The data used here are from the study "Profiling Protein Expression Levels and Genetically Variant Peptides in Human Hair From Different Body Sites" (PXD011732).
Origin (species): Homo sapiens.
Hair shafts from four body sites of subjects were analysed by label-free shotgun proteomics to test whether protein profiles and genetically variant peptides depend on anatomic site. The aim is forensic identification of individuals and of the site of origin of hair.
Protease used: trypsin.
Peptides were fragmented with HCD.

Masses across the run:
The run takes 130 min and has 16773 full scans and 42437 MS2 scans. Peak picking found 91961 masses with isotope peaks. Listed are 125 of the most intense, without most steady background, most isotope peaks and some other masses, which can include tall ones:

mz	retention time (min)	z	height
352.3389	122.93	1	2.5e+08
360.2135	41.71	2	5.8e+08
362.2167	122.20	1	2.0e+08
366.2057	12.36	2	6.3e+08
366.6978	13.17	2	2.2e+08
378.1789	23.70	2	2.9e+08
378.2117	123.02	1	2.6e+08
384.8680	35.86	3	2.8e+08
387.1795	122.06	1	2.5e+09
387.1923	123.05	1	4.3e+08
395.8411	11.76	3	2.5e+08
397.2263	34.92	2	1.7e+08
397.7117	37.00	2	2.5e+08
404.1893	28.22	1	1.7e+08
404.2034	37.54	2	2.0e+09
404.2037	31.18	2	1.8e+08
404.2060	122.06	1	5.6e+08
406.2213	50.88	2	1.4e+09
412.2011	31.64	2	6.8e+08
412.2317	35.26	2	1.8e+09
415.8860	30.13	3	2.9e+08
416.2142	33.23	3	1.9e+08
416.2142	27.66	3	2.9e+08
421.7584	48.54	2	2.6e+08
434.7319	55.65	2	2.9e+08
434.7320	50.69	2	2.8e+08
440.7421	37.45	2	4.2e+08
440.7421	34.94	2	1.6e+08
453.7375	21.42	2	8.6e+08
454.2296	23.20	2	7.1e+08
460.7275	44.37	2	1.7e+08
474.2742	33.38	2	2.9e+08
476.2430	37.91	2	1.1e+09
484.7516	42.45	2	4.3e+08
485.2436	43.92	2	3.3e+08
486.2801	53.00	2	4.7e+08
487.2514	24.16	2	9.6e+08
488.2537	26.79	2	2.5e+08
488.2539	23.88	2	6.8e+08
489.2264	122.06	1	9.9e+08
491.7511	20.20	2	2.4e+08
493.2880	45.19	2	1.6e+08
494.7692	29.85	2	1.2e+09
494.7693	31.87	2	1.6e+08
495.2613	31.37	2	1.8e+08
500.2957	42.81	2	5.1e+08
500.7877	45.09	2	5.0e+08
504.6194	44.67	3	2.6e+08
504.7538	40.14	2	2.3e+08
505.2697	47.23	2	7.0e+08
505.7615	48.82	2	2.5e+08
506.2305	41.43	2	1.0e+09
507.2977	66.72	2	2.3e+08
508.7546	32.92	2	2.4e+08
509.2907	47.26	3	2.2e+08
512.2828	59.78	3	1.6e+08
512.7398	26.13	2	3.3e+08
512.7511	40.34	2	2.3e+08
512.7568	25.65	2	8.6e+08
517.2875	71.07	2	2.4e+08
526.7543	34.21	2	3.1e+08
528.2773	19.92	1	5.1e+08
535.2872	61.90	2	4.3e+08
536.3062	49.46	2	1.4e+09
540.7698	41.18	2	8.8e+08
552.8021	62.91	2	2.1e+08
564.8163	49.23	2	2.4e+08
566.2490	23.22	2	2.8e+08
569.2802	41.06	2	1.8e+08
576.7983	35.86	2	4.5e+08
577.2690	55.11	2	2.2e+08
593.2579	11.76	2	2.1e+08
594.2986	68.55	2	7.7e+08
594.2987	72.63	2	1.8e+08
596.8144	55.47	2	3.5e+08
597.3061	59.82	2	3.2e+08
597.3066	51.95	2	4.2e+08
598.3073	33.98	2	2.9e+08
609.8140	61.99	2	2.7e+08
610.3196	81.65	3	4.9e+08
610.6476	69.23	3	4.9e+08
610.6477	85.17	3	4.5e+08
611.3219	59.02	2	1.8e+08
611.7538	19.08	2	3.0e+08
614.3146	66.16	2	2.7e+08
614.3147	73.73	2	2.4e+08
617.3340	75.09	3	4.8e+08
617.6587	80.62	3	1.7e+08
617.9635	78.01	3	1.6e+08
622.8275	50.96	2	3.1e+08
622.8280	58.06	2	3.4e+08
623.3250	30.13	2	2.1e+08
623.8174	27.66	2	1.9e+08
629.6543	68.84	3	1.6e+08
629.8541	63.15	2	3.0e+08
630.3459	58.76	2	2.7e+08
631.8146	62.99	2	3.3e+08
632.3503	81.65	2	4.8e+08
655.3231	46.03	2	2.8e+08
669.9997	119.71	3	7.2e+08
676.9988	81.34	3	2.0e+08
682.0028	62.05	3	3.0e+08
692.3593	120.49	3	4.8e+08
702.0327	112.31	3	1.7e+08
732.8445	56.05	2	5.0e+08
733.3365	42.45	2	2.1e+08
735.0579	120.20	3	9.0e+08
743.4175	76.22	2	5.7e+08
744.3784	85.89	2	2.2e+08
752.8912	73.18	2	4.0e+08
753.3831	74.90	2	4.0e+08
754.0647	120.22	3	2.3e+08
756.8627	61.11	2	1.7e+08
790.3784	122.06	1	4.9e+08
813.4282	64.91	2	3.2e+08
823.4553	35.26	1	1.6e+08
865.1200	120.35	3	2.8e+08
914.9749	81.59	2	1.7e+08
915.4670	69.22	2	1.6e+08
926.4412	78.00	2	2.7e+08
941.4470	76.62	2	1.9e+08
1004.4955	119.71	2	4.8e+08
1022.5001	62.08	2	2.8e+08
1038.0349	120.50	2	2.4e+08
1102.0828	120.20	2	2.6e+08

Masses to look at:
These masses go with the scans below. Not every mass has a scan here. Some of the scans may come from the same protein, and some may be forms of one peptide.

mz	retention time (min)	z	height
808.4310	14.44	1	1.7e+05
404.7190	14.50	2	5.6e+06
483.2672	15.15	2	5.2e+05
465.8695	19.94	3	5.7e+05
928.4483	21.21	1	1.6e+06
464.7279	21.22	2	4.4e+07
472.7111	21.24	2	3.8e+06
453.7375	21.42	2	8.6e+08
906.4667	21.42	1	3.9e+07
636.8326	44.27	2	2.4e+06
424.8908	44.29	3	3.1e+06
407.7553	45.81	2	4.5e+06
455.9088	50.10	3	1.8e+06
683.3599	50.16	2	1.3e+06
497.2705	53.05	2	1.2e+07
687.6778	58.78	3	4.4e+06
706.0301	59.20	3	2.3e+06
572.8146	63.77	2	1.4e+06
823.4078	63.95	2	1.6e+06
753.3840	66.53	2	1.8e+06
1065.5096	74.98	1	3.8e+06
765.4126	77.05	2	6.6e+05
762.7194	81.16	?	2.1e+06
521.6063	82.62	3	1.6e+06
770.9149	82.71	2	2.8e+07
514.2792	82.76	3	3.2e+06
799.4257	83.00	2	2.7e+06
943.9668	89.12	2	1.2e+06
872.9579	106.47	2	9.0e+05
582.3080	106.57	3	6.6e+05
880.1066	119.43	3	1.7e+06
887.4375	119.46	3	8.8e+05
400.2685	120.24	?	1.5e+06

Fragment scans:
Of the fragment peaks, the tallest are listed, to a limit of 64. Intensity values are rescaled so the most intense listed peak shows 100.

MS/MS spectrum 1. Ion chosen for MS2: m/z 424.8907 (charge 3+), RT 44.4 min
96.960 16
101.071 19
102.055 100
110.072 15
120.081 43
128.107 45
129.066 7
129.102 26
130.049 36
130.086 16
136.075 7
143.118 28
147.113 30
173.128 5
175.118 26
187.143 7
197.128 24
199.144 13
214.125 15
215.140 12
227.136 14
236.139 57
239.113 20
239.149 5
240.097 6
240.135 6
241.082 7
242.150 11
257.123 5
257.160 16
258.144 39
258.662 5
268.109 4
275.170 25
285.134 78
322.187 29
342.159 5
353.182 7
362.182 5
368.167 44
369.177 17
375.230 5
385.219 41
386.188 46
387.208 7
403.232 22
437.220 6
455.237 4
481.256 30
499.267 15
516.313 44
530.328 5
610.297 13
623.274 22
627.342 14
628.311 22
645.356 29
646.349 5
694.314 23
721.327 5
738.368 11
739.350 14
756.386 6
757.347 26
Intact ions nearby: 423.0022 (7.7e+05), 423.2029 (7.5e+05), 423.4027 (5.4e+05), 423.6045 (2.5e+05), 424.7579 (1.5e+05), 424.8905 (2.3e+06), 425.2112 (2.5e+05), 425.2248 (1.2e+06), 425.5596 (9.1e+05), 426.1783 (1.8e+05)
Explained peaks: {"y1 +K": 147.113, "y2 +Q": 275.170, "y3 +Q": 403.232, "y4 +L": 516.313, "y4²⁺": 258.662, "y5 +E": 645.356, "b2 +FH": 285.134, "b3 +T": 386.188, "b4 +I": 499.267, "b5 +E": 628.311, "b6 +E": 757.347, "y1-H2O": 129.102, "y1-NH3": 130.086, "y2-H2O": 257.160, "y2-NH3": 258.144, "y3-H2O": 385.219, "y5-H2O": 627.342, "y6-H2O": 756.386, "b3-H2O": 368.167, "b4-H2O": 481.256, "b5-H2O": 610.297, "b6-H2O": 739.350, "int(TI-CO)": 187.143, "int(TI-H2O)": 197.128, "int(TI)": 215.140, "int(HT)": 239.113, "int(LQ)": 242.150, "int(QQ)": 257.123, "imm Q": 101.071, "imm E": 102.055, "imm H": 110.072, "imm F": 120.081}
Best hit: FHTIEELQQK (confidence 99%)
Protein: Keratin, type I cuticular Ha8 (KRT38, O76015) (or a close relative)

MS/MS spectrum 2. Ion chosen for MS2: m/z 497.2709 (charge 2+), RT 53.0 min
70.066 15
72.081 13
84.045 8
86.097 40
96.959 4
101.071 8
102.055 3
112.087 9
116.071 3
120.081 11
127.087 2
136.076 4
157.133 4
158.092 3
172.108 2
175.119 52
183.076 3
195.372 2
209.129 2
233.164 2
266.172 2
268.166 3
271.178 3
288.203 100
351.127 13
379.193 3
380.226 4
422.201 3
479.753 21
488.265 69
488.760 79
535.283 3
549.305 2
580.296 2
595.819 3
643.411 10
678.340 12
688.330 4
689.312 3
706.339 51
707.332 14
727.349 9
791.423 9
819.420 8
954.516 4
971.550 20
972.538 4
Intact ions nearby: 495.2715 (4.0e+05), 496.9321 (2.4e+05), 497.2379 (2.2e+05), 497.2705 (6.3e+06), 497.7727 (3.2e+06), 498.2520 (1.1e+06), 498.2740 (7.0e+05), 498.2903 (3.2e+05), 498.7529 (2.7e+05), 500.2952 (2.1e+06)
Explained peaks: none made
Best hit: not identified

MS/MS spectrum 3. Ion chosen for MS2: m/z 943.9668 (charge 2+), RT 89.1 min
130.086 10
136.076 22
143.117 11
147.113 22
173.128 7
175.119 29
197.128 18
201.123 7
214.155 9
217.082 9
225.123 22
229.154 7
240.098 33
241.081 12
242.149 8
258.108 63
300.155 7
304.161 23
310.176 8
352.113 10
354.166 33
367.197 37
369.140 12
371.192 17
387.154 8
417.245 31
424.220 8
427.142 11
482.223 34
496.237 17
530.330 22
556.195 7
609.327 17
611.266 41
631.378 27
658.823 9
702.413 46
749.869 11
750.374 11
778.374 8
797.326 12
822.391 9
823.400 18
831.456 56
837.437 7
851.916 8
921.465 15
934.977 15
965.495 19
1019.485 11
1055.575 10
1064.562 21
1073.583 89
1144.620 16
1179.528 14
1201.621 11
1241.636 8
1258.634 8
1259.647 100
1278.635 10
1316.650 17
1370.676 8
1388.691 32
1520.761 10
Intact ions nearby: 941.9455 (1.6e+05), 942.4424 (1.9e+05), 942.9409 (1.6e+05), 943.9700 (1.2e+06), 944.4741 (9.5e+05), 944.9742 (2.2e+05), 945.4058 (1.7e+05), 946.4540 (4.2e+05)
Explained peaks: {"y1 +R": 175.119, "y2 +E": 304.161, "y3 +L": 417.245, "y4 +L": 530.330, "y5 +T": 631.378, "y6 +A": 702.413, "y7 +E": 831.456, "y9 +EL": 1073.583, "y10 +A": 1144.620, "y11 +N[+0.9840]": 1259.647, "y12 +E": 1388.691, "y14²⁺ +EQ": 823.400, "b2 +QL": 242.149, "b3 +E": 371.192, "y9-H2O": 1055.575, "y11-H2O": 1241.636, "y12-H2O": 1370.676, "y13-H2O²⁺": 749.869, "b2-NH3": 225.123, "b3-NH3": 354.166, "b4-NH3": 482.223, "b5-NH3": 611.266, "b7-NH3": 797.326, "a2": 214.155, "int(EQ-H2O)": 240.098, "int(EQ)": 258.108, "int(EQE-H2O)": 369.140, "int(EQE)": 387.154, "y13-H2O²⁺ isotope": 750.374}
Best hit: QLEQEN[+0.9840]AELEATLLER (confidence 99%)
Protein: Keratin, type I cuticular Ha8 (KRT38, O76015) (or a close relative)

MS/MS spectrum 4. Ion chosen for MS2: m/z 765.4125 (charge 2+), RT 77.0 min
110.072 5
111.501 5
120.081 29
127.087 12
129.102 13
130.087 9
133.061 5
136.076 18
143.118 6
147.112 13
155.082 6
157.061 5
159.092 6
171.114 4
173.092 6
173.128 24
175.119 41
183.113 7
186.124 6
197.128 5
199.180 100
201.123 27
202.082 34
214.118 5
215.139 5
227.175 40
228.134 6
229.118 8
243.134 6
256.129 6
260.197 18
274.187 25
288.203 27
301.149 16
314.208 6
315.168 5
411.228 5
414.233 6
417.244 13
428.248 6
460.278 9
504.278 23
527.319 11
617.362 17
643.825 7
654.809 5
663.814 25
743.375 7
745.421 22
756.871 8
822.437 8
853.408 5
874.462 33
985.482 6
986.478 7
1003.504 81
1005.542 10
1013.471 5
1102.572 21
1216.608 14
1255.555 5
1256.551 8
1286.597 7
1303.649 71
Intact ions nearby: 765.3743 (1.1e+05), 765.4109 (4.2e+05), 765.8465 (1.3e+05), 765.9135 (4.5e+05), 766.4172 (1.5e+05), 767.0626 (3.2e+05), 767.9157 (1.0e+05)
Explained peaks: {"y1 +R": 175.119, "y2 +I": 288.203, "y3 +E": 417.244, "y4 +S": 504.278, "y5 +L": 617.362, "y6 +Q": 745.421, "y7 +E": 874.462, "y8 +E": 1003.504, "y9 +V": 1102.572, "y10 +N": 1216.608, "y11 +S": 1303.649, "b2 +LI": 227.175, "b3 +S": 314.208, "b4 +N": 428.248, "b5 +V": 527.319, "y8-NH3": 986.478, "b4-NH3": 411.228, "a2": 199.180, "int(IS-CO)": 173.128, "int(IS-H2O)": 183.113, "int(NV-CO)": 186.124, "int(IS)": 201.123, "int(SN)": 202.082, "int(NV)": 214.118, "int(EI-CO)": 215.139, "int(VE)": 229.118, "int(EI)": 243.134, "int(SNV)": 301.149, "int(ISN)": 315.168, "int(ISNV)": 414.233}
Best hit: LISNVEEQLSEIR (confidence 99%)
Protein: Keratin, type I cuticular Ha8 (KRT38, O76015) (or a close relative)

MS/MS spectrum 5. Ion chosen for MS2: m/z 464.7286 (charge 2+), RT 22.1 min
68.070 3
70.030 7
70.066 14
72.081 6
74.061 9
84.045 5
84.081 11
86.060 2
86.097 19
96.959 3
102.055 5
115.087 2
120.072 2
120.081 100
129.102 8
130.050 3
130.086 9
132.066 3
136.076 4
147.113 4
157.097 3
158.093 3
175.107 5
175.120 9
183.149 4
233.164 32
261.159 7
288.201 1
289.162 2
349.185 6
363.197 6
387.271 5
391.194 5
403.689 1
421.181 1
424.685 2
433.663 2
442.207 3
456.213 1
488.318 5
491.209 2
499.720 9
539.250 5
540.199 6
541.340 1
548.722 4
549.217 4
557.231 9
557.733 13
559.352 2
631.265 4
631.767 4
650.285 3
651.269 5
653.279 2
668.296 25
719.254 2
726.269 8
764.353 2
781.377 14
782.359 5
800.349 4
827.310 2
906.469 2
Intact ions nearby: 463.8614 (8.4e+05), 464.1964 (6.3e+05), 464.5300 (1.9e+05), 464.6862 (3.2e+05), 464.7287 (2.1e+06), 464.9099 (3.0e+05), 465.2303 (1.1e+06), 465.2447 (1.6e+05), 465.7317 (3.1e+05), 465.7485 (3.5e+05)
Explained peaks: {"y1 +K": 147.113, "y6": 781.377, "y6²⁺": 391.194, "b2 +FL": 261.159, "b5 +QE[+21.9819]Q": 668.296, "y1-H2O": 129.102, "y1-NH3": 130.086, "y6-NH3": 764.353, "b5-H2O": 650.285, "b5-NH3": 651.269, "a2": 233.164, "precursor-NH3²⁺": 456.213, "imm Q-NH3": 84.045, "imm K-NH3": 84.081, "imm L/I": 86.097, "imm F": 120.081}
Best hit: FLQEQNK with a sodium ion in place of a proton (+21.982 Da); the site is not settled (confidence 90%)
Protein: Ubiquitin carboxyl-terminal hydrolase 17-like protein 10 (USP17L10, C9JJH3) (or a close relative)

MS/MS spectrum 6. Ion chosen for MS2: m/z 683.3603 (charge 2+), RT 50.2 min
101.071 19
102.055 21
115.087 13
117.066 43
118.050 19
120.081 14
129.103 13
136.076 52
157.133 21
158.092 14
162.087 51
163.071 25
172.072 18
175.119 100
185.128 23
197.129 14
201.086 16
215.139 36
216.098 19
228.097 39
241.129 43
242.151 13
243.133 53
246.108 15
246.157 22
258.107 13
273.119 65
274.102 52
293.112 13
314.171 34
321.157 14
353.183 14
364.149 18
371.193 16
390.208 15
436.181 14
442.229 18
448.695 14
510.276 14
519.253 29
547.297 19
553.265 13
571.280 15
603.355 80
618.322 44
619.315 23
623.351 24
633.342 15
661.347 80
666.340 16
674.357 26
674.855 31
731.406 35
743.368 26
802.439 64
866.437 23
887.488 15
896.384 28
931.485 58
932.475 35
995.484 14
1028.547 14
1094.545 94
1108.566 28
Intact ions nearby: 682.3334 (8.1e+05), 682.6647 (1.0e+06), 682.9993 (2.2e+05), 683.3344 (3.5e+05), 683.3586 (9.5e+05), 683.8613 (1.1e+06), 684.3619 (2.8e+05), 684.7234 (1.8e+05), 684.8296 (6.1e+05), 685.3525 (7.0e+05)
Explained peaks: {"y1 +R": 175.119, "y5": 623.351, "y7 +NE": 866.437, "y8 +E": 995.484, "y9 +L": 1108.566, "b6": 743.368, "b9 +IAT": 1028.547, "y1-NH3": 158.092, "y2-NH3": 321.157, "b2-NH3": 241.129, "precursor-H2O²⁺": 674.357, "int(EIA)": 314.171, "imm E": 102.055, "imm Y": 136.076, "precursor-H2O²⁺ isotope": 674.855}
Best hit: TRLENEIATYR (confidence 99%)
Protein: Keratin, type I cuticular Ha8 (KRT38, O76015) (or a close relative)

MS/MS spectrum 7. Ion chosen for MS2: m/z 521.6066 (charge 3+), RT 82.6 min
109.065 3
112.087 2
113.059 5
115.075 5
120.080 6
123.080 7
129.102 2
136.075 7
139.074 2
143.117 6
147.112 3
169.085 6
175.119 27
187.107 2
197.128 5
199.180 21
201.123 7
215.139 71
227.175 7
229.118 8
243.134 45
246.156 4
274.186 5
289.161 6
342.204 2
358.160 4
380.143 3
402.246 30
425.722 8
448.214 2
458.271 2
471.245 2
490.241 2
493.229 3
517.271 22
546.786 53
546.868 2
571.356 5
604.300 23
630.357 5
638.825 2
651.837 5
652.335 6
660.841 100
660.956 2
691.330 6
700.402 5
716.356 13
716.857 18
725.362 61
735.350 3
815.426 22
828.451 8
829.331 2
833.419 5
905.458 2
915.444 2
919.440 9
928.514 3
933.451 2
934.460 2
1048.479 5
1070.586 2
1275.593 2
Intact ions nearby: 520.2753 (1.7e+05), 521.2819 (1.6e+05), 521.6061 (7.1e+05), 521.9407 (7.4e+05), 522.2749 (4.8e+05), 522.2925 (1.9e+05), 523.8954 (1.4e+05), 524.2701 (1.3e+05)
Explained peaks: {"y1 +R": 175.119, "y2 +N": 289.161, "y3 +L": 402.246, "y4 +D": 517.271, "y5 +I": 630.357, "y7 +PT": 828.451, "y8²⁺ +E[+21.9819]": 490.241, "y9²⁺ +I": 546.786, "y10²⁺ +D": 604.300, "y11²⁺ +L": 660.841, "y12²⁺ +E": 725.362, "b2 +IE": 243.134, "b4 +LD": 471.245, "b6 +IE[+21.9819]": 735.350, "b8 +PT": 933.451, "y11-H2O²⁺": 651.837, "y12-H2O²⁺": 716.356, "b8-H2O": 915.444, "a2": 215.139, "a8": 905.458, "int(LD-CO)": 201.123, "int(LD)": 229.118, "int(LDI)": 342.204, "int(ELD)": 358.160, "int(DIE[+21.9819])": 380.143, "int(LDIE[+21.9819])": 493.229, "imm R-NH3": 112.087, "y11-H2O²⁺ isotope": 652.335, "y12-H2O²⁺ isotope": 716.857, "b8 isotope": 934.460}
Best hit: IELDIEPTIDLNR, carrying a sodium ion in place of a proton (+21.982 Da) at an undetermined site (confidence 90%)
Protein: Keratin, type I cuticular Ha8 (KRT38, O76015) (or a close relative)

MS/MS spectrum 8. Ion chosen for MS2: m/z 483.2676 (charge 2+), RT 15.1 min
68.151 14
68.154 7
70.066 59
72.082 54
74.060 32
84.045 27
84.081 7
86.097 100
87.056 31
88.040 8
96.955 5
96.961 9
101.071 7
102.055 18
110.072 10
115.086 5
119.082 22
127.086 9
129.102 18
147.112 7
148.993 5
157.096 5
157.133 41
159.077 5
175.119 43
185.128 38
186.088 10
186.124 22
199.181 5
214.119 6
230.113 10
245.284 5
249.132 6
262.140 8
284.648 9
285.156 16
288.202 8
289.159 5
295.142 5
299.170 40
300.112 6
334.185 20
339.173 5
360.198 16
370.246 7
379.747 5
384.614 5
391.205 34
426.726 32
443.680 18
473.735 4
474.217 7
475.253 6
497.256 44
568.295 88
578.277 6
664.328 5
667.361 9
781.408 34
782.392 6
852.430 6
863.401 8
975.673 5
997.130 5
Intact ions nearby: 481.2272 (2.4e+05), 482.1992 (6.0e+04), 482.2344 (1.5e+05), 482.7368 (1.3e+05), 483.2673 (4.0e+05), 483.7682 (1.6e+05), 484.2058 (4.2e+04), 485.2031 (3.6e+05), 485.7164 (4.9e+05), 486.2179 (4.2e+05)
Explained peaks: {"y1 +R": 175.119, "y2 +N": 289.159, "y3 +A": 360.198, "y4 +H": 497.256, "y4²⁺": 249.132, "y5 +A": 568.295, "y5²⁺": 284.648, "y6 +V": 667.361, "y6²⁺": 334.185, "y7 +N": 781.408, "y7²⁺": 391.205, "y8 +A": 852.430, "y8²⁺": 426.726, "b2 +LA": 185.128, "b3 +N": 299.170, "a2": 157.133, "int(AN)": 186.088, "int(NV-CO)": 186.124, "int(NV)": 214.119, "int(ANV)": 285.156, "imm V": 72.082, "imm L/I": 86.097, "imm N": 87.056, "imm H": 110.072}
Best hit: LANVAHANR (confidence 99%)
Protein: Keratin, type I cuticular Ha8 (KRT38, O76015) (or a close relative)

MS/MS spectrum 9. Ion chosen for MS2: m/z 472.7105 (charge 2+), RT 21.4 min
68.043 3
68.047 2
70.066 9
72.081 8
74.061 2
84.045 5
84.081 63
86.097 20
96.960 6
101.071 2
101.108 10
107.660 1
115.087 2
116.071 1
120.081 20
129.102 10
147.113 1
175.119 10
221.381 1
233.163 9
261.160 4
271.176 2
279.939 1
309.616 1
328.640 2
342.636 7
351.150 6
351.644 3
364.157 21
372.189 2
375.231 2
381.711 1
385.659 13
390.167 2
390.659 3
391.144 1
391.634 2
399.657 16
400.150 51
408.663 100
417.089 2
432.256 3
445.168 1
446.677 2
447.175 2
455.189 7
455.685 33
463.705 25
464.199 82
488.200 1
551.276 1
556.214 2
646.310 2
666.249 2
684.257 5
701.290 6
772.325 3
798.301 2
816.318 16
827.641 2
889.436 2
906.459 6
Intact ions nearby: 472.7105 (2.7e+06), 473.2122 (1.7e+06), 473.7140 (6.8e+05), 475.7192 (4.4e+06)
Explained peaks: {"y1 +K": 147.113, "y5²⁺": 342.636, "b2 +FL": 261.160, "b4 +QE[+37.9469]": 556.214, "b5 +Q": 684.257, "b6 +N": 798.301, "y1-H2O": 129.102, "y6-H2O²⁺": 390.167, "y6-NH3²⁺": 390.659, "b3-NH3": 372.189, "b5-H2O": 666.249, "a2": 233.163, "precursor-H2O²⁺": 463.705, "precursor-NH3²⁺": 464.199, "imm Q-NH3": 84.045, "imm K-NH3": 84.081, "imm L/I": 86.097, "imm Q": 101.071, "imm K": 101.108, "imm F": 120.081}
Best hit: FLQEQNK plus a calcium ion in place of two protons (+37.947 Da), site not determined (confidence 25%)
Protein: Ubiquitin carboxyl-terminal hydrolase 17-like protein 10 (USP17L10, C9JJH3) (or a close relative), if the peptide is right

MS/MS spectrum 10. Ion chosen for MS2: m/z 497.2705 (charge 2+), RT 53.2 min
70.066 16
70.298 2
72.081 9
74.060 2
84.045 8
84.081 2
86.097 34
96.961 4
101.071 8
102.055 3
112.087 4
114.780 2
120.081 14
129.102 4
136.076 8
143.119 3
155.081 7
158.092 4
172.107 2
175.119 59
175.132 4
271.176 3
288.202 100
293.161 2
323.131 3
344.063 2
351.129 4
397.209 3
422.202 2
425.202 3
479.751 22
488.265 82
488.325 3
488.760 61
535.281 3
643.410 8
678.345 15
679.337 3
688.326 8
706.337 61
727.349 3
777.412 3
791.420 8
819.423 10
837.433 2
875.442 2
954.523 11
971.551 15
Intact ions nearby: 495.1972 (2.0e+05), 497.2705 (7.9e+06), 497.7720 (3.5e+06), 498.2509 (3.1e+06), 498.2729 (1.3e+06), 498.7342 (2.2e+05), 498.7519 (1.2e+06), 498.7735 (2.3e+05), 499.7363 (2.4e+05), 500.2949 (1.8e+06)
Explained peaks: none made
Best hit: no peptide assigned

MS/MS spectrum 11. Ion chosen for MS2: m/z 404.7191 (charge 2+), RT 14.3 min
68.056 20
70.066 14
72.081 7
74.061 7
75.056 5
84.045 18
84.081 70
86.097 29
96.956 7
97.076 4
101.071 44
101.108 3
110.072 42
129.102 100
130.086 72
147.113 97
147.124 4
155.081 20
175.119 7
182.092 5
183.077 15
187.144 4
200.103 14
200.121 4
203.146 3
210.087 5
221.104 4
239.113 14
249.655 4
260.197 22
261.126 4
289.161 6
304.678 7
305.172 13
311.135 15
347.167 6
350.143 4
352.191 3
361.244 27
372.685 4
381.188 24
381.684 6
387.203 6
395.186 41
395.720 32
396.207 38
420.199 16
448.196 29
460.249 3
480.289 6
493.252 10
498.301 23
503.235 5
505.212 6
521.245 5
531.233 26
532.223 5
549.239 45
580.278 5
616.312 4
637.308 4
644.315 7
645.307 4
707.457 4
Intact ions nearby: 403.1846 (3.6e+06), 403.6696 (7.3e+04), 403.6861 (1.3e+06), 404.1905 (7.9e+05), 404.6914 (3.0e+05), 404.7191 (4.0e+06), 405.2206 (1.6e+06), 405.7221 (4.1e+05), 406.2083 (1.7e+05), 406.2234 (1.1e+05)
Explained peaks: {"y1 +K": 147.113, "y2 +L": 260.197, "y3 +T": 361.244, "y4 +H": 498.301, "y4²⁺": 249.655, "b2 +[-17.0265]-QA": 183.077, "b3 +Q": 311.135, "b4 +H": 448.196, "b5 +T": 549.239, "y1-H2O": 129.102, "y1-NH3": 130.086, "y4-H2O": 480.289, "y5-H2O²⁺": 304.678, "y5-NH3²⁺": 305.172, "b5-H2O": 531.233, "b6-H2O": 644.315, "a1": 84.045, "a2": 155.081, "a4": 420.199, "a5": 521.245, "precursor-NH3²⁺": 396.207, "int(AQ)": 200.103, "int(HT-H2O)": 221.104, "int(HT)": 239.113, "imm T": 74.061, "imm K-NH3": 84.081, "imm L/I": 86.097, "imm Q": 101.071, "imm K": 101.108, "imm H": 110.072}
Best hit: [-17.0265]-QAQHTLK (confidence 99%)
Protein: Keratin, type I cuticular Ha8 (KRT38, O76015) (or a close relative)

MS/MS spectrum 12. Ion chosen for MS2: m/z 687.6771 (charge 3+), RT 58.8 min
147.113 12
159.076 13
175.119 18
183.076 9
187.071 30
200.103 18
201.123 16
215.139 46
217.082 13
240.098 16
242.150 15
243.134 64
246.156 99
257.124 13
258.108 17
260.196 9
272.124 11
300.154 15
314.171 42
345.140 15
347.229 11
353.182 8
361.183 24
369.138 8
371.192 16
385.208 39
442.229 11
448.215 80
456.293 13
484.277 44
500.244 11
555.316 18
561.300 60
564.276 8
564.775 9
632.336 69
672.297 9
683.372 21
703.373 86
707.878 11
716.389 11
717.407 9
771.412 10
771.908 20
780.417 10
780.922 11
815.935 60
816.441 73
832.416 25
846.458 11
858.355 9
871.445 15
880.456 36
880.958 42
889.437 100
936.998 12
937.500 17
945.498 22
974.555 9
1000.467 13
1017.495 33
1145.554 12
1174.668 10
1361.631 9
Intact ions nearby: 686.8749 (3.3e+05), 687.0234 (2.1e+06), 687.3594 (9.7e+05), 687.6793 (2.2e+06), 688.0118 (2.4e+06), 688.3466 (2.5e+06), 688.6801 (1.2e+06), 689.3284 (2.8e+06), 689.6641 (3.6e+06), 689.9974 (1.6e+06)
Explained peaks: {"y1 +K": 147.113, "y2 +L": 260.196, "y3 +S": 347.229, "y6 +EQL": 717.407, "y7 +E": 846.458, "y8 +K": 974.555, "y10 +SL": 1174.668, "y12²⁺ +QE": 716.389, "y13²⁺ +Q[+0.9840]": 780.922, "y14²⁺ +A": 816.441, "y15²⁺ +E": 880.958, "y16²⁺ +L": 937.500, "b2 +AD": 187.071, "b3 +L": 300.154, "b5 +EA": 500.244, "y12-NH3²⁺": 707.878, "y13-H2O²⁺": 771.908, "a2": 159.076, "int(LEA)": 314.171, "int(QES)": 345.140, "int(EQL-H2O)": 353.182, "int(EQL)": 371.192}
Best hit: ADLEAQ[+0.9840]QESLKEEQLSLK isolated at M+1 (confidence 70%) / ADLEAQQ[+0.9840]ESLKEEQLSLK isolated at M+1 (confidence 15%)
Protein: Keratin, type I cuticular Ha8 (KRT38, O76015) (or a close relative)

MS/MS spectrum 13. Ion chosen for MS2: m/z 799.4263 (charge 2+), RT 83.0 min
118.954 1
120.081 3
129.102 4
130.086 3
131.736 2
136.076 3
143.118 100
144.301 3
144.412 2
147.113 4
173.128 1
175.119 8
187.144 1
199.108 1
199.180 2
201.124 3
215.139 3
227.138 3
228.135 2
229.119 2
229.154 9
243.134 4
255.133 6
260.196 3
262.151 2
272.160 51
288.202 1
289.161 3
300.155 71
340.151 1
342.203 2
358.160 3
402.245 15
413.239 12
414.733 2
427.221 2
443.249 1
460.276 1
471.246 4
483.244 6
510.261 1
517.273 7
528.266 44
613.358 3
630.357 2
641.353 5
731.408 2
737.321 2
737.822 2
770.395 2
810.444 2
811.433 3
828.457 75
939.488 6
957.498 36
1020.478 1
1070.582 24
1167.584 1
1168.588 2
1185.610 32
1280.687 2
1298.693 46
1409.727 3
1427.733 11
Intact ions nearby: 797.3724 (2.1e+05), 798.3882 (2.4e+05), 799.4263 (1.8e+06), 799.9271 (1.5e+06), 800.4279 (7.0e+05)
Relative to scan 7, the neutral mass is about 35.04 Da heavier. Shared peaks include scan 7's y1, y2, y3, y4, y5 and y7. Moved by the same mass: that scan's b6 to 770.395.
Explained peaks: {"y1 +R": 175.119, "y2 +N": 289.161, "y3 +L": 402.245, "y4 +D": 517.273, "y5 +I": 630.357, "y6 +T": 731.408, "y7 +P": 828.457, "y7²⁺": 414.733, "y8 +E": 957.498, "y9 +I": 1070.582, "y10 +D": 1185.610, "y11 +L": 1298.693, "y12 +E": 1427.733, "b2 +[+57.0215]-IE": 300.155, "b3 +L": 413.239, "b4 +D": 528.266, "b5 +I": 641.353, "b6 +E": 770.395, "y7-H2O": 810.444, "y7-NH3": 811.433, "y8-H2O": 939.488, "y10-NH3": 1168.588, "y11-H2O": 1280.687, "y12-H2O": 1409.727, "b4-H2O": 510.261, "a1": 143.118, "a2": 272.160, "a5": 613.358, "int(TI-CO)": 187.144, "int(PT)": 199.108, "int(LD-CO)": 201.124, "int(TI)": 215.139, "int(LN)": 228.135, "int(LD)": 229.119, "int(EL)": 243.134, "int(ELD-H2O)": 340.151, "int(LDI)": 342.203, "int(ELD)": 358.160, "int(PTID)": 427.221, "int(TIDL)": 443.249, "int(ELDI)": 471.246}
Best hit: [+57.0215]-IELDIEPTIDLNR (confidence 85%)
Protein: Keratin, type I cuticular Ha8 (KRT38, O76015) (or a close relative)

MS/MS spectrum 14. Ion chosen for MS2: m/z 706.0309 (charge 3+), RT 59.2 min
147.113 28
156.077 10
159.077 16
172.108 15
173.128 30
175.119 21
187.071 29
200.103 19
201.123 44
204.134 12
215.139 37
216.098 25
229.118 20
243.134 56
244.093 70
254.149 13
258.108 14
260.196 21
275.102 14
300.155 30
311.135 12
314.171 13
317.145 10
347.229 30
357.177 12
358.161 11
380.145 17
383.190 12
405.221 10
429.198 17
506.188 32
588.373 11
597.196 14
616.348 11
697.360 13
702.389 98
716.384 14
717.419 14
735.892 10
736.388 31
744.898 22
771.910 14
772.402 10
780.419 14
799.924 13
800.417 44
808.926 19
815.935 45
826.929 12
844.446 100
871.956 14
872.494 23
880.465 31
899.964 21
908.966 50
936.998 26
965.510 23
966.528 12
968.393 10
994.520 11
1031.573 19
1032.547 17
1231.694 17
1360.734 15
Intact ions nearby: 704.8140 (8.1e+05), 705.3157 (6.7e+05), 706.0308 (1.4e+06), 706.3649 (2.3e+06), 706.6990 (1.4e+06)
Explained peaks: {"y1 +K": 147.113, "y2 +L": 260.196, "y3 +S": 347.229, "y5 +QL": 588.373, "y6 +E": 717.419, "y8 +KE[+57.0215]": 1031.573, "y10 +SL": 1231.694, "y10²⁺": 616.348, "y11 +E": 1360.734, "y12²⁺ +Q": 744.898, "y13²⁺ +Q": 808.926, "y14²⁺ +A": 844.446, "y15²⁺ +E": 908.966, "y16²⁺ +L": 965.510, "b2 +AD": 187.071, "b3 +L": 300.155, "b4 +E": 429.198, "y12-H2O²⁺": 735.892, "y12-NH3²⁺": 736.388, "y13-H2O²⁺": 799.924, "y13-NH3²⁺": 800.417, "y15-H2O²⁺": 899.964, "a2": 159.077, "int(LEA)": 314.171, "int(DLE)": 358.161}
Best hit: ADLEAQQESLKE[+57.0215]EQLSLK (confidence 35%) / ADLEAQQESLK[+57.0215]EEQLSLK (confidence 35%)
Localization is not certain.
Protein: Keratin, type I cuticular Ha8 (KRT38, O76015) (or a close relative), if the peptide is right

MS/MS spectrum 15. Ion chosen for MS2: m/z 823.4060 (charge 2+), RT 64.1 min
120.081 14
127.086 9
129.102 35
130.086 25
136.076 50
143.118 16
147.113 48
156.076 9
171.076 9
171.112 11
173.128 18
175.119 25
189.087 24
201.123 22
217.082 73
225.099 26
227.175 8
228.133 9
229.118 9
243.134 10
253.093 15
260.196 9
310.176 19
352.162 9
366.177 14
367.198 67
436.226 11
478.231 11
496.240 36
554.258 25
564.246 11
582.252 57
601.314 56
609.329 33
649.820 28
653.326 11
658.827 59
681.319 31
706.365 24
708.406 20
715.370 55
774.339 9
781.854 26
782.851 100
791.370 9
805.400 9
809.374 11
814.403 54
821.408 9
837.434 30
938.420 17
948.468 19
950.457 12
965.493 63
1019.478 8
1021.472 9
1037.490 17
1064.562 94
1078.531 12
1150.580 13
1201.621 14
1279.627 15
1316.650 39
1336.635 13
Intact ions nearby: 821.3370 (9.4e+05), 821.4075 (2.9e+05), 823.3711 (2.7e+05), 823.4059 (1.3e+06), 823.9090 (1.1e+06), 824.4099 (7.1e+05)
Explained peaks: {"y1 +K": 147.113, "y2 +Y": 310.176, "y3 +G": 367.198, "y4 +E": 496.240, "y5 +L": 609.329, "y7 +EV": 837.434, "y8 +Q": 965.493, "y9 +V": 1064.562, "y10 +H": 1201.621, "y10²⁺": 601.314, "y11 +D": 1316.650, "y11²⁺": 658.827, "y12²⁺ +L": 715.370, "b2 +SE": 217.082, "b5 +LDH": 582.252, "b6 +V": 681.319, "b7 +Q": 809.374, "b8 +E": 938.420, "b9 +V": 1037.490, "b10 +L": 1150.580, "b11 +E": 1279.627, "b12 +G": 1336.635, "y1-H2O": 129.102, "y1-NH3": 130.086, "y4-H2O": 478.231, "y8-NH3": 948.468, "y11-H2O²⁺": 649.820, "y12-H2O²⁺": 706.365, "b5-H2O": 564.246, "b7-H2O": 791.370, "b9-H2O": 1019.478, "a2": 189.087, "a5": 554.258, "a6": 653.326, "precursor-H2O²⁺": 814.403, "int(LD-CO)": 201.123, "int(DH-CO)": 225.099, "int(VQ)": 228.133, "int(LD)": 229.118, "int(EL)": 243.134, "int(DH)": 253.093, "int(DHV)": 352.162, "int(LDH)": 366.177, "imm Y": 136.076}
Best hit: SELDHVQEVLEGYK (confidence 99%)

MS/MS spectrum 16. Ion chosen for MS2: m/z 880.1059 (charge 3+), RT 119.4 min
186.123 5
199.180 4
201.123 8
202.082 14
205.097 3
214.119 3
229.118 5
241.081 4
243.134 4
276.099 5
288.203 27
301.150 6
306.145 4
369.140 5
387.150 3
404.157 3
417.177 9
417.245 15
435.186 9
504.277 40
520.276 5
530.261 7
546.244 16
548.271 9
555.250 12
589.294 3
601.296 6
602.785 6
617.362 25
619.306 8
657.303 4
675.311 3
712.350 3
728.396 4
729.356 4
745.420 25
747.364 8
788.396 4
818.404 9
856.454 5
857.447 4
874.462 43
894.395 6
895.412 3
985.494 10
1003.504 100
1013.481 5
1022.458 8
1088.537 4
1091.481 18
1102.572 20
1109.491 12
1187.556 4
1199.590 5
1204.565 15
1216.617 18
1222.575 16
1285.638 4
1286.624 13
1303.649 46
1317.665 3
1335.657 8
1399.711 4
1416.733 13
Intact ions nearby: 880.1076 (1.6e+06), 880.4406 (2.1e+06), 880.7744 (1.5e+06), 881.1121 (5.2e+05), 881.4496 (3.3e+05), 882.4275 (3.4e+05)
Against scan 4, this peptide measures about 1108.49 Da heavier. Shared peaks include scan 4's y4, y5, y6, y7, y8, y9, y10 and y11. Moved by the same mass: scan 4's b2 to 1335.657 (b12 here).
Explained peaks: {"y2 +IR": 288.203, "y3 +E": 417.245, "y4 +S": 504.277, "y5 +L": 617.362, "y6 +Q": 745.420, "y7 +E": 874.462, "y8 +E": 1003.504, "y9 +V": 1102.572, "y10 +N": 1216.617, "y11 +S": 1303.649, "y12 +I": 1416.733, "b2 +FG": 205.097, "b3 +T": 306.145, "b4 +E": 435.186, "b5 +L": 548.271, "b6 +A": 619.306, "b7 +Q": 747.364, "b8 +M[+15.9949]": 894.395, "b9 +Q": 1022.458, "b10 +S": 1109.491, "b11 +L": 1222.575, "b12 +I": 1335.657, "y6-NH3": 728.396, "y7-H2O": 856.454, "y8-H2O": 985.494, "y10-NH3": 1199.590, "y11-H2O": 1285.638, "y11-NH3": 1286.624, "y12-NH3": 1399.711, "b4-H2O": 417.177, "b5-H2O": 530.261, "b6-H2O": 601.296, "b7-H2O": 729.356, "b10-H2O": 1091.481, "b11-H2O": 1204.565, "a5": 520.276, "int(NV-CO)": 186.123, "int(SL)": 201.123, "int(SN)": 202.082, "int(NV)": 214.119, "int(VE)": 229.118, "int(EL)": 243.134, "int(QM[+15.9949])": 276.099, "int(SNV)": 301.150, "int(EEQ-H2O)": 369.140, "int(EEQ)": 387.150, "int(QM[+15.9949]Q)": 404.157}
Best hit: FGTELAQM[+15.9949]QSLISNVEEQLSEIR (confidence 99%)
Protein: Keratin, type I cuticular Ha8 (KRT38, O76015) (or a close relative)

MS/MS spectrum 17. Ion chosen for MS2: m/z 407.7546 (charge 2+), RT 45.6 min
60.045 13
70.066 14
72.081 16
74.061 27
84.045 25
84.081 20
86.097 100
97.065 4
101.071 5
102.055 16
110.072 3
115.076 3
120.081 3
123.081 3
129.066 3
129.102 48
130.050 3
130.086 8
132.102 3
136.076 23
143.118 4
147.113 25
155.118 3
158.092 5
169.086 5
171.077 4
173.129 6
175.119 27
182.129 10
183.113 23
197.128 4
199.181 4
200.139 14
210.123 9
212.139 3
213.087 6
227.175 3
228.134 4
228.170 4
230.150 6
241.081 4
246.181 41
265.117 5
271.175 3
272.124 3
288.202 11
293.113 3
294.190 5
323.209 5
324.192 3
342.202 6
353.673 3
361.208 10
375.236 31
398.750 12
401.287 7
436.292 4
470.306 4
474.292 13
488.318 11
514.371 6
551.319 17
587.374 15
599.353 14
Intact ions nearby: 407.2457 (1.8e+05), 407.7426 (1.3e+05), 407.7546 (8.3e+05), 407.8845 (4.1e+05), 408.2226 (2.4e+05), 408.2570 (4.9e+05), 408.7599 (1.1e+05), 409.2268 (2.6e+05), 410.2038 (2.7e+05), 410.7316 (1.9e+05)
Explained peaks: {"y1 +K": 147.113, "y2 +V": 246.181, "y3 +D": 361.208, "y4 +L": 474.292, "y5 +L": 587.374, "y5²⁺": 294.190, "b2 +QV": 228.134, "y1-H2O": 129.102, "y1-NH3": 130.086, "y2-H2O": 228.170, "b2-H2O": 210.123, "b3-H2O": 323.209, "b3-NH3": 324.192, "b4-H2O": 436.292, "b5-H2O": 551.319, "a1": 101.071, "a2": 200.139, "precursor-H2O²⁺": 398.750, "int(LL-CO)": 199.181, "int(LL)": 227.175, "int(LLD)": 342.202, "imm V": 72.081, "imm Q-NH3": 84.045, "imm K-NH3": 84.081, "imm L/I": 86.097}
Best hit: QVLLDVK (confidence 99%)
Protein: Keratin, type I cuticular Ha8 (KRT38, O76015) (or a close relative)

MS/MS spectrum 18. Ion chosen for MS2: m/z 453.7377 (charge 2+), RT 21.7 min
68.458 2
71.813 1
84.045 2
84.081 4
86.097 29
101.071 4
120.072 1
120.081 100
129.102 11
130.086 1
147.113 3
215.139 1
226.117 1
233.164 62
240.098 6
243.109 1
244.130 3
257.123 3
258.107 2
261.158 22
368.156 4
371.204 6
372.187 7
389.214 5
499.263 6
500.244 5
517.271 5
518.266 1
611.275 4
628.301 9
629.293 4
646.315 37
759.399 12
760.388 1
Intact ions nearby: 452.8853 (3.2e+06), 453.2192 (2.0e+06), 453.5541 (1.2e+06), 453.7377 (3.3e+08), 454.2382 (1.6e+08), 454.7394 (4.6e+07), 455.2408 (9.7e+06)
Explained peaks: {"y1 +K": 147.113, "y3 +QN": 389.214, "y4 +Q": 517.271, "y6 +LE": 759.399, "b2 +FL": 261.158, "b4 +EQ": 518.266, "b5 +Q": 646.315, "y1-H2O": 129.102, "y1-NH3": 130.086, "y2-NH3": 244.130, "y4-H2O": 499.263, "y6-H2O²⁺": 371.204, "b3-H2O": 372.187, "b4-H2O": 500.244, "b5-H2O": 628.301, "b5-NH3": 629.293, "a2": 233.164, "int(EQ-H2O)": 240.098, "int(QN)": 243.109, "int(QQ)": 257.123, "int(EQ)": 258.107, "imm E-H2O": 84.045, "imm K-NH3": 84.081, "imm L/I": 86.097, "imm Q": 101.071, "imm F": 120.081}
Best hit: FLEQQNK (confidence 90%)
Protein: Keratin, type II cuticular Hb6 (KRT86, O43790) (or a close relative)

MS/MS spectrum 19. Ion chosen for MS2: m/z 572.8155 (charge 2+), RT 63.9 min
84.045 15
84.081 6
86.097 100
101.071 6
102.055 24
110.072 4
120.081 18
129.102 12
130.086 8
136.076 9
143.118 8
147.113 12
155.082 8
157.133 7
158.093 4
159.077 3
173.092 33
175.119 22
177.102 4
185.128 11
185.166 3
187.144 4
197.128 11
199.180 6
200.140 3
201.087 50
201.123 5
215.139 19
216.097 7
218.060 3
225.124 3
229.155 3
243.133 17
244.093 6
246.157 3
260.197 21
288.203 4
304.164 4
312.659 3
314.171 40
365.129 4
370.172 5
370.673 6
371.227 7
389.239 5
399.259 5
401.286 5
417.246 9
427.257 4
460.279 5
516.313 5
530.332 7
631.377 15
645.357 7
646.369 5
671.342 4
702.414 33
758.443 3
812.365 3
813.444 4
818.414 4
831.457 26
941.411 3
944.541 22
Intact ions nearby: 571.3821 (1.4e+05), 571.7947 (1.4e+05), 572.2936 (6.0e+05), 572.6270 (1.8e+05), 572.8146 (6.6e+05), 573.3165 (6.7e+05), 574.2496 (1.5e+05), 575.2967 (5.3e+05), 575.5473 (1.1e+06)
Relative to scan 3, this peptide measures about 742.30 Da lighter. The peaks in common include scan 3's y1, y2, y3, y4, y5, y6 and y7.
Explained peaks: {"y1 +R": 175.119, "y2 +E": 304.164, "y3 +L": 417.246, "y4 +L": 530.332, "y5 +T": 631.377, "y6 +A": 702.414, "y7 +E": 831.457, "y8 +L": 944.541, "b2 +AE": 201.087, "b3 +L": 314.171, "y1-NH3": 158.093, "y7-H2O": 813.444, "a2": 173.092, "int(TL-CO)": 187.144, "int(TL-H2O)": 197.128, "int(TL)": 215.139, "int(EL-H2O)": 225.124, "int(EL)": 243.133, "int(ATLL)": 399.259, "imm E-H2O": 84.045, "imm L/I": 86.097, "imm E": 102.055}
Best hit: AELEATLLER (confidence 99%)
Protein: Keratin, type I cuticular Ha8 (KRT38, O76015) (or a close relative)

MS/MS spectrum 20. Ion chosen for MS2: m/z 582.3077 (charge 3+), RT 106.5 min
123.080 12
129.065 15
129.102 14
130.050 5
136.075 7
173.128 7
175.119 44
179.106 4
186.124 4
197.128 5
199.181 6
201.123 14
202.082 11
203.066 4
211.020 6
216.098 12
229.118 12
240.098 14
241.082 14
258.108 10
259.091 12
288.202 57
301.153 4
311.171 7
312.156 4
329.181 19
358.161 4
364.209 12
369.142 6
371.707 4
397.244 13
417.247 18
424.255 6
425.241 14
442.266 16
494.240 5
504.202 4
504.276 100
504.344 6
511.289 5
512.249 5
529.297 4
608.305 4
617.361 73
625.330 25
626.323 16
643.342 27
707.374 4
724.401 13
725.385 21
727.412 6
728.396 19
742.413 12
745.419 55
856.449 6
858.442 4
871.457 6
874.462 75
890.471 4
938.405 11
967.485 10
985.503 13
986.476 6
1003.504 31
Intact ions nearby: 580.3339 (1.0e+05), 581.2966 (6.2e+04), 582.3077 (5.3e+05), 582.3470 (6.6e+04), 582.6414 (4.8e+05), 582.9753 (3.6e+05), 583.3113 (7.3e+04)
Relative to scan 4, the neutral mass is about 215.09 Da heavier. Shared peaks include scan 4's y1, y2, y3, y4, y5, y6, y7 and y8. Shifted by that mass: that scan's b2 to 442.266 (b4 here), b3 to 529.297 (b5 here), b4 to 643.342 (b6 here), b5 to 742.413 (b7 here).
Explained peaks: {"y1 +R": 175.119, "y2 +I": 288.202, "y3 +E": 417.247, "y4 +S": 504.276, "y5 +L": 617.361, "y6 +Q": 745.419, "y7 +E": 874.462, "y8 +E": 1003.504, "b2 +QS": 216.098, "b3 +L": 329.181, "b4 +I": 442.266, "b5 +S": 529.297, "b6 +N": 643.342, "b7 +V": 742.413, "b8 +E": 871.457, "y6-H2O": 727.412, "y6-NH3": 728.396, "y6-H2O²⁺": 364.209, "y7-H2O": 856.449, "y8-H2O": 985.503, "y8-NH3": 986.476, "b3-H2O": 311.171, "b3-NH3": 312.156, "b4-H2O": 424.255, "b4-NH3": 425.241, "b5-H2O": 511.289, "b6-H2O": 625.330, "b7-H2O": 724.401, "b7-NH3": 725.385, "int(SL-CO)": 173.128, "int(SL)": 201.123, "int(SN)": 202.082, "int(VE)": 229.118, "int(EQ-H2O)": 240.098, "int(EE-H2O)": 241.082, "int(EQ)": 258.108, "int(EE)": 259.091, "int(SNV)": 301.153, "int(VEE)": 358.161}
Best hit: QSLISNVEEQLSEIR (confidence 99%)
Protein: Keratin, type I cuticular Ha8 (KRT38, O76015) (or a close relative)

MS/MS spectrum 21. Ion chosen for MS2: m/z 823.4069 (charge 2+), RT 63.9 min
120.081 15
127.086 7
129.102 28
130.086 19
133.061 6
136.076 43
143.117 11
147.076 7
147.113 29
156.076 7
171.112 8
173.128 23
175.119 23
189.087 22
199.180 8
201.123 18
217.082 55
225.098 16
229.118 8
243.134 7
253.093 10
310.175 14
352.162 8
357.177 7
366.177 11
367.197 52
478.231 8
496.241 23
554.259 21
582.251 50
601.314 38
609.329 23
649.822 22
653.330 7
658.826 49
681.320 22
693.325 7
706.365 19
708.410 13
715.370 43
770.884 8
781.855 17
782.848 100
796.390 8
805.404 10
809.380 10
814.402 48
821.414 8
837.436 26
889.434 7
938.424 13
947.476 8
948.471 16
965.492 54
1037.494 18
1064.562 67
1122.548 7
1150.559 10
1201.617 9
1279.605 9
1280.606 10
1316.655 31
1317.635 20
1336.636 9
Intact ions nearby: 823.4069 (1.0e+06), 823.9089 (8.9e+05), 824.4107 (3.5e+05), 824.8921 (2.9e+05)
Same precursor as scan 15 and at about the same time. Shared peaks include that scan's y7, y8, y9, y10, y10²⁺, y11, y11²⁺ and y12²⁺.
Explained peaks: {"y1 +K": 147.113, "y2 +Y": 310.175, "y3 +G": 367.197, "y4 +E": 496.241, "y5 +L": 609.329, "y7 +EV": 837.436, "y8 +Q": 965.492, "y9 +V": 1064.562, "y10 +H": 1201.617, "y10²⁺": 601.314, "y11 +D": 1316.655, "y11²⁺": 658.826, "y12²⁺ +L": 715.370, "b2 +SE": 217.082, "b5 +LDH": 582.251, "b6 +V": 681.320, "b7 +Q": 809.380, "b8 +E": 938.424, "b9 +V": 1037.494, "b11 +LE": 1279.605, "b12 +G": 1336.636, "y1-H2O": 129.102, "y1-NH3": 130.086, "y4-H2O": 478.231, "y8-H2O": 947.476, "y8-NH3": 948.471, "y11-H2O²⁺": 649.822, "y12-H2O²⁺": 706.365, "y13-H2O²⁺": 770.884, "a2": 189.087, "a5": 554.259, "precursor-H2O²⁺": 814.402, "int(LD-CO)": 201.123, "int(DH-CO)": 225.098, "int(LD)": 229.118, "int(EL)": 243.134, "int(DH)": 253.093, "int(DHV)": 352.162, "int(VQE)": 357.177, "int(LDH)": 366.177, "imm Y": 136.076, "b11 isotope": 1280.606}
Best hit: SELDHVQEVLEGYK (confidence 99%)

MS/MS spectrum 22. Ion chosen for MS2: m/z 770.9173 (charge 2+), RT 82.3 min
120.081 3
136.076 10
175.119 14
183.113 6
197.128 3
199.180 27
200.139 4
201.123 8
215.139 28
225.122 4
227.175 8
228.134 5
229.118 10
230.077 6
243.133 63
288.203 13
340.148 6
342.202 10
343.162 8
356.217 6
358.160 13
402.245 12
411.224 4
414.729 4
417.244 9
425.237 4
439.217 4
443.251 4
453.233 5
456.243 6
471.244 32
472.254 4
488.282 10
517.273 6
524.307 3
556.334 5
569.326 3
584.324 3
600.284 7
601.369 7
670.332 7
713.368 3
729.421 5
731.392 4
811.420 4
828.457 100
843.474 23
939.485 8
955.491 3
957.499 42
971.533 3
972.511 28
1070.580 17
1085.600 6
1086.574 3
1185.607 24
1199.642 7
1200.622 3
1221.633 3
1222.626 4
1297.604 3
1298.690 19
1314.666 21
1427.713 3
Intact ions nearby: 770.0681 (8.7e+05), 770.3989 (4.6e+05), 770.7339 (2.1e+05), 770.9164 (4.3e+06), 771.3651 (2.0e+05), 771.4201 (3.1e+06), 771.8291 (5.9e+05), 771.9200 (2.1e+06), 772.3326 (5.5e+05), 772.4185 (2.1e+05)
Compared with scan 13, the neutral mass is about 57.02 Da lighter. Shared peaks include that scan's y3, y4, y7, y7²⁺, y8, y9, y10 and y11. Shifted by that mass: that scan's b2 to 243.133, b3 to 356.217, b4 to 471.244, b5 to 584.324, b6 to 713.368.
Explained peaks: {"y1 +R": 175.119, "y3 +LN": 402.245, "y4 +D": 517.273, "y7 +PTI": 828.457, "y7²⁺": 414.729, "y8 +E": 957.499, "y9 +I": 1070.580, "y10 +D": 1185.607, "y11 +L": 1298.690, "b2 +IE": 243.133, "b3 +L": 356.217, "b4 +D": 471.244, "b5 +I": 584.324, "b6 +E": 713.368, "y7-NH3": 811.420, "y8-H2O": 939.485, "b2-H2O": 225.122, "b4-H2O": 453.233, "a2": 215.139, "a4": 443.251, "a5": 556.334, "int(LN-CO)": 200.139, "int(LD-CO)": 201.123, "int(LN)": 228.134, "int(LD)": 229.118, "int(ELD-H2O)": 340.148, "int(LDI)": 342.202, "int(DLN)": 343.162, "int(ELD)": 358.160, "int(IDLN)": 456.243}
Best hit: IELDIEPTIDLNR (confidence 99%)
Protein: Keratin, type I cuticular Ha8 (KRT38, O76015) (or a close relative)

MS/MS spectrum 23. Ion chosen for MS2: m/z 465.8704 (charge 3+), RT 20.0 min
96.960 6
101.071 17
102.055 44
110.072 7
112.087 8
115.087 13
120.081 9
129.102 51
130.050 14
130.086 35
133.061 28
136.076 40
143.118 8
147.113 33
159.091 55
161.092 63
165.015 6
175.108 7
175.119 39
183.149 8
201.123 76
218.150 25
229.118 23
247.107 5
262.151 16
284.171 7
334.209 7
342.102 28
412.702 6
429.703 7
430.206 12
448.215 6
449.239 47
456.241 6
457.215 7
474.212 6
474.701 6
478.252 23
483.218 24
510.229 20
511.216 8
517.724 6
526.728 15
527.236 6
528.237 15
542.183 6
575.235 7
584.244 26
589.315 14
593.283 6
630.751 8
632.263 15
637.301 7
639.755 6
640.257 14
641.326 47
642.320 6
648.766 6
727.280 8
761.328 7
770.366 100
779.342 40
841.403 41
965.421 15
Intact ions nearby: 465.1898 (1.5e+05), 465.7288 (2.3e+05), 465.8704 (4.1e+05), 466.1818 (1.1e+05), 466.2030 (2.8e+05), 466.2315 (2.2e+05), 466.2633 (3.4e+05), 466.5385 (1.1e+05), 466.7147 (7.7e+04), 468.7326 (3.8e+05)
Explained peaks: {"y1 +K": 147.113, "y2 +H": 284.171, "y4 +HG": 478.252, "y5 +D": 593.283, "y7 +GE": 779.342, "y8 +W": 965.421, "y8²⁺": 483.218, "y9²⁺ +S": 526.728, "y10²⁺ +N[+0.9840]": 584.244, "y11²⁺ +E": 648.766, "b2 +VE": 229.118, "y1-H2O": 129.102, "y1-NH3": 130.086, "y7-H2O": 761.328, "y8-H2O²⁺": 474.212, "y8-NH3²⁺": 474.701, "y9-H2O²⁺": 517.724, "y10-H2O²⁺": 575.235, "y11-H2O²⁺": 639.755, "y11-NH3²⁺": 640.257, "a2": 201.123, "imm E": 102.055, "imm H": 110.072, "imm W": 159.091}
Best hit: VEN[+0.9840]SWGEDHGHK (confidence 99%)
Protein: Bleomycin hydrolase (BLMH, Q13867)

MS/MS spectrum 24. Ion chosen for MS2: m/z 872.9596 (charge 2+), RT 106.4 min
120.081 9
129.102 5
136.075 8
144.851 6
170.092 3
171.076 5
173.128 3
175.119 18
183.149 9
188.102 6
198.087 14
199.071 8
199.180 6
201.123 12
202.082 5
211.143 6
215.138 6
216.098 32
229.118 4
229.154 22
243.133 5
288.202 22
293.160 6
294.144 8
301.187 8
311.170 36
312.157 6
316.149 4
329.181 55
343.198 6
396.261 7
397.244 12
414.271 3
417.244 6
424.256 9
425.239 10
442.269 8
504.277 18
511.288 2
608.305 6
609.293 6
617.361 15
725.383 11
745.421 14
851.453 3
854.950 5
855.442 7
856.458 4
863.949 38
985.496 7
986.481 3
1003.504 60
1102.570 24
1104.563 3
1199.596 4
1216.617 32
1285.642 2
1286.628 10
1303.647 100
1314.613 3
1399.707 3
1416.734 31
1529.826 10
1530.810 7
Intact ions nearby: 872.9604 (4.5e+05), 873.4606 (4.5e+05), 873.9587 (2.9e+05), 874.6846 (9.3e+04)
Same neutral mass as scan 20, at another charge and at about the same time. Recurring here: that scan's b4, y1, y2, y3, y4, y5, y6 and y8.
Explained peaks: {"y1 +R": 175.119, "y2 +I": 288.202, "y3 +E": 417.244, "y4 +S": 504.277, "y5 +L": 617.361, "y6 +Q": 745.421, "y8 +EE": 1003.504, "y9 +V": 1102.570, "y10 +N": 1216.617, "y11 +S": 1303.647, "y12 +I": 1416.734, "y13 +L": 1529.826, "b2 +QS": 216.098, "b3 +L": 329.181, "b4 +I": 442.269, "y7-H2O": 856.458, "y8-H2O": 985.496, "y8-NH3": 986.481, "y10-NH3": 1199.596, "y11-H2O": 1285.642, "y11-NH3": 1286.628, "y12-NH3": 1399.707, "b2-H2O": 198.087, "b2-NH3": 199.071, "b3-H2O": 311.170, "b3-NH3": 312.157, "b4-H2O": 424.256, "b4-NH3": 425.239, "b5-H2O": 511.288, "b7-NH3": 725.383, "a2": 188.102, "a3": 301.187, "a4": 414.271, "precursor-H2O²⁺": 863.949, "int(SL-CO)": 173.128, "int(SL)": 201.123, "int(SN)": 202.082, "int(EI-CO)": 215.138, "int(VE)": 229.118, "int(EI)": 243.133}
Best hit: QSLISNVEEQLSEIR (confidence 99%)
Protein: Keratin, type I cuticular Ha8 (KRT38, O76015) (or a close relative)

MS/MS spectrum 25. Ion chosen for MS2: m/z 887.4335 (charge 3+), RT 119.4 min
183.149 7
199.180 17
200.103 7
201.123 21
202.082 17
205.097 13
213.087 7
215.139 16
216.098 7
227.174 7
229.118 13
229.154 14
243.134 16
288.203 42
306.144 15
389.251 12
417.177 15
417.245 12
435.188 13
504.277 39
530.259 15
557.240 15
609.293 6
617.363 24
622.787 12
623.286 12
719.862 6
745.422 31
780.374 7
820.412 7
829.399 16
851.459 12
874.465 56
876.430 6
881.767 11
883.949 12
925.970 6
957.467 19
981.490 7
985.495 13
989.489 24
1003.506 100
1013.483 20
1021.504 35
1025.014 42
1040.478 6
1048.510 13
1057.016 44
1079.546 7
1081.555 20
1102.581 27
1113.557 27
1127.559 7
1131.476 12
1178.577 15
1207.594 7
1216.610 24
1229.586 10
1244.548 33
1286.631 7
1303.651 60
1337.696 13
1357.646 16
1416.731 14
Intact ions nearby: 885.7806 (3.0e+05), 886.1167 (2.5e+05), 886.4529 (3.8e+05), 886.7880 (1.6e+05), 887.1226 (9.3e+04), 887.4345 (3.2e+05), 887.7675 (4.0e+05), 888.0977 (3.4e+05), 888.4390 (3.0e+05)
Explained peaks: none made
Best hit: not identified

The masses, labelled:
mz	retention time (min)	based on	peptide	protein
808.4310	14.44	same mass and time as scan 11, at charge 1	[-17.0265]-QAQHTLK	KRT38 (or a close relative)
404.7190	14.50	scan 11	[-17.0265]-QAQHTLK	KRT38 (or a close relative)
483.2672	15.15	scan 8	LANVAHANR	KRT38 (or a close relative)
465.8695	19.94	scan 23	VEN[+0.9840]SWGEDHGHK	BLMH
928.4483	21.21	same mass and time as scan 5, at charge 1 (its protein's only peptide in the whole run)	FLQEQNK + a sodium ion in place of a proton (+21.982 Da) (site open)	USP17L10 (or a close relative) (rests on one peptide)
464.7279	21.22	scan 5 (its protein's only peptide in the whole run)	FLQEQNK, carrying a sodium ion in place of a proton (+21.982 Da) at an undetermined site	USP17L10 (or a close relative) (rests on one peptide)
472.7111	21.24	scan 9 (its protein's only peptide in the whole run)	FLQEQNK plus a calcium ion in place of two protons (+37.947 Da), site not determined (only a guess)	USP17L10 (or a close relative), if the peptide is right (rests on one peptide)
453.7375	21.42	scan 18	FLEQQNK	KRT86 (or a close relative)
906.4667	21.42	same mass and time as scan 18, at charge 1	FLEQQNK	KRT86 (or a close relative)
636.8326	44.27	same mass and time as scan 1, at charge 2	FHTIEELQQK	KRT38 (or a close relative)
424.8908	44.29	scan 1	FHTIEELQQK	KRT38 (or a close relative)
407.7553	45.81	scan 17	QVLLDVK	KRT38 (or a close relative)
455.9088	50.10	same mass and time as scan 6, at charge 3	TRLENEIATYR	KRT38 (or a close relative)
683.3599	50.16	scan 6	TRLENEIATYR	KRT38 (or a close relative)
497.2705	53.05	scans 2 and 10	unlabelled	-
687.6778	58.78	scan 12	ADLEAQ[+0.9840]QESLKEEQLSLK isolated at M+1 (uncertain)	KRT38 (or a close relative)
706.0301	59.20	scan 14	ADLEAQQESLKE[+57.0215]EQLSLK (only a guess)	KRT38 (or a close relative), if the peptide is right
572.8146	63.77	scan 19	AELEATLLER	KRT38 (or a close relative)
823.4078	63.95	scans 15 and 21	SELDHVQEVLEGYK	-
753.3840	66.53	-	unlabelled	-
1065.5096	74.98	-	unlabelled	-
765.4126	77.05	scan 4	LISNVEEQLSEIR	KRT38 (or a close relative)
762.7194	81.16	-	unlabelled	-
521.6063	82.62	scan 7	IELDIEPTIDLNR, carrying a sodium ion in place of a proton (+21.982 Da) at an undetermined site	KRT38 (or a close relative)
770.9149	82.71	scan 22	IELDIEPTIDLNR	KRT38 (or a close relative)
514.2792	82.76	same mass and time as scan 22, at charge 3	IELDIEPTIDLNR	KRT38 (or a close relative)
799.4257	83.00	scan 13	[+57.0215]-IELDIEPTIDLNR	KRT38 (or a close relative)
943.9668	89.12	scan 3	QLEQEN[+0.9840]AELEATLLER	KRT38 (or a close relative)
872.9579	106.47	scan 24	QSLISNVEEQLSEIR	KRT38 (or a close relative)
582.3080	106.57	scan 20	QSLISNVEEQLSEIR	KRT38 (or a close relative)
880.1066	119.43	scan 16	FGTELAQM[+15.9949]QSLISNVEEQLSEIR	KRT38 (or a close relative)
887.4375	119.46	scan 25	unlabelled	-
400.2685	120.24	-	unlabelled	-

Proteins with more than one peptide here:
- Scans 1, 3, 4, 6, 7, 8, 11, 12, 13, 16, 17, 19, 20, 22 and 24: 12 peptides of Keratin, type I cuticular Ha8 (KRT38, O76015). These scans cover residues 46-54, 124-139, 155-164, 222-239, 259-271, 335-341, 355-377 and 388-405 of its 456 residues. 5 of the peptides could also come from a close relative. Scan 14 may belong here too.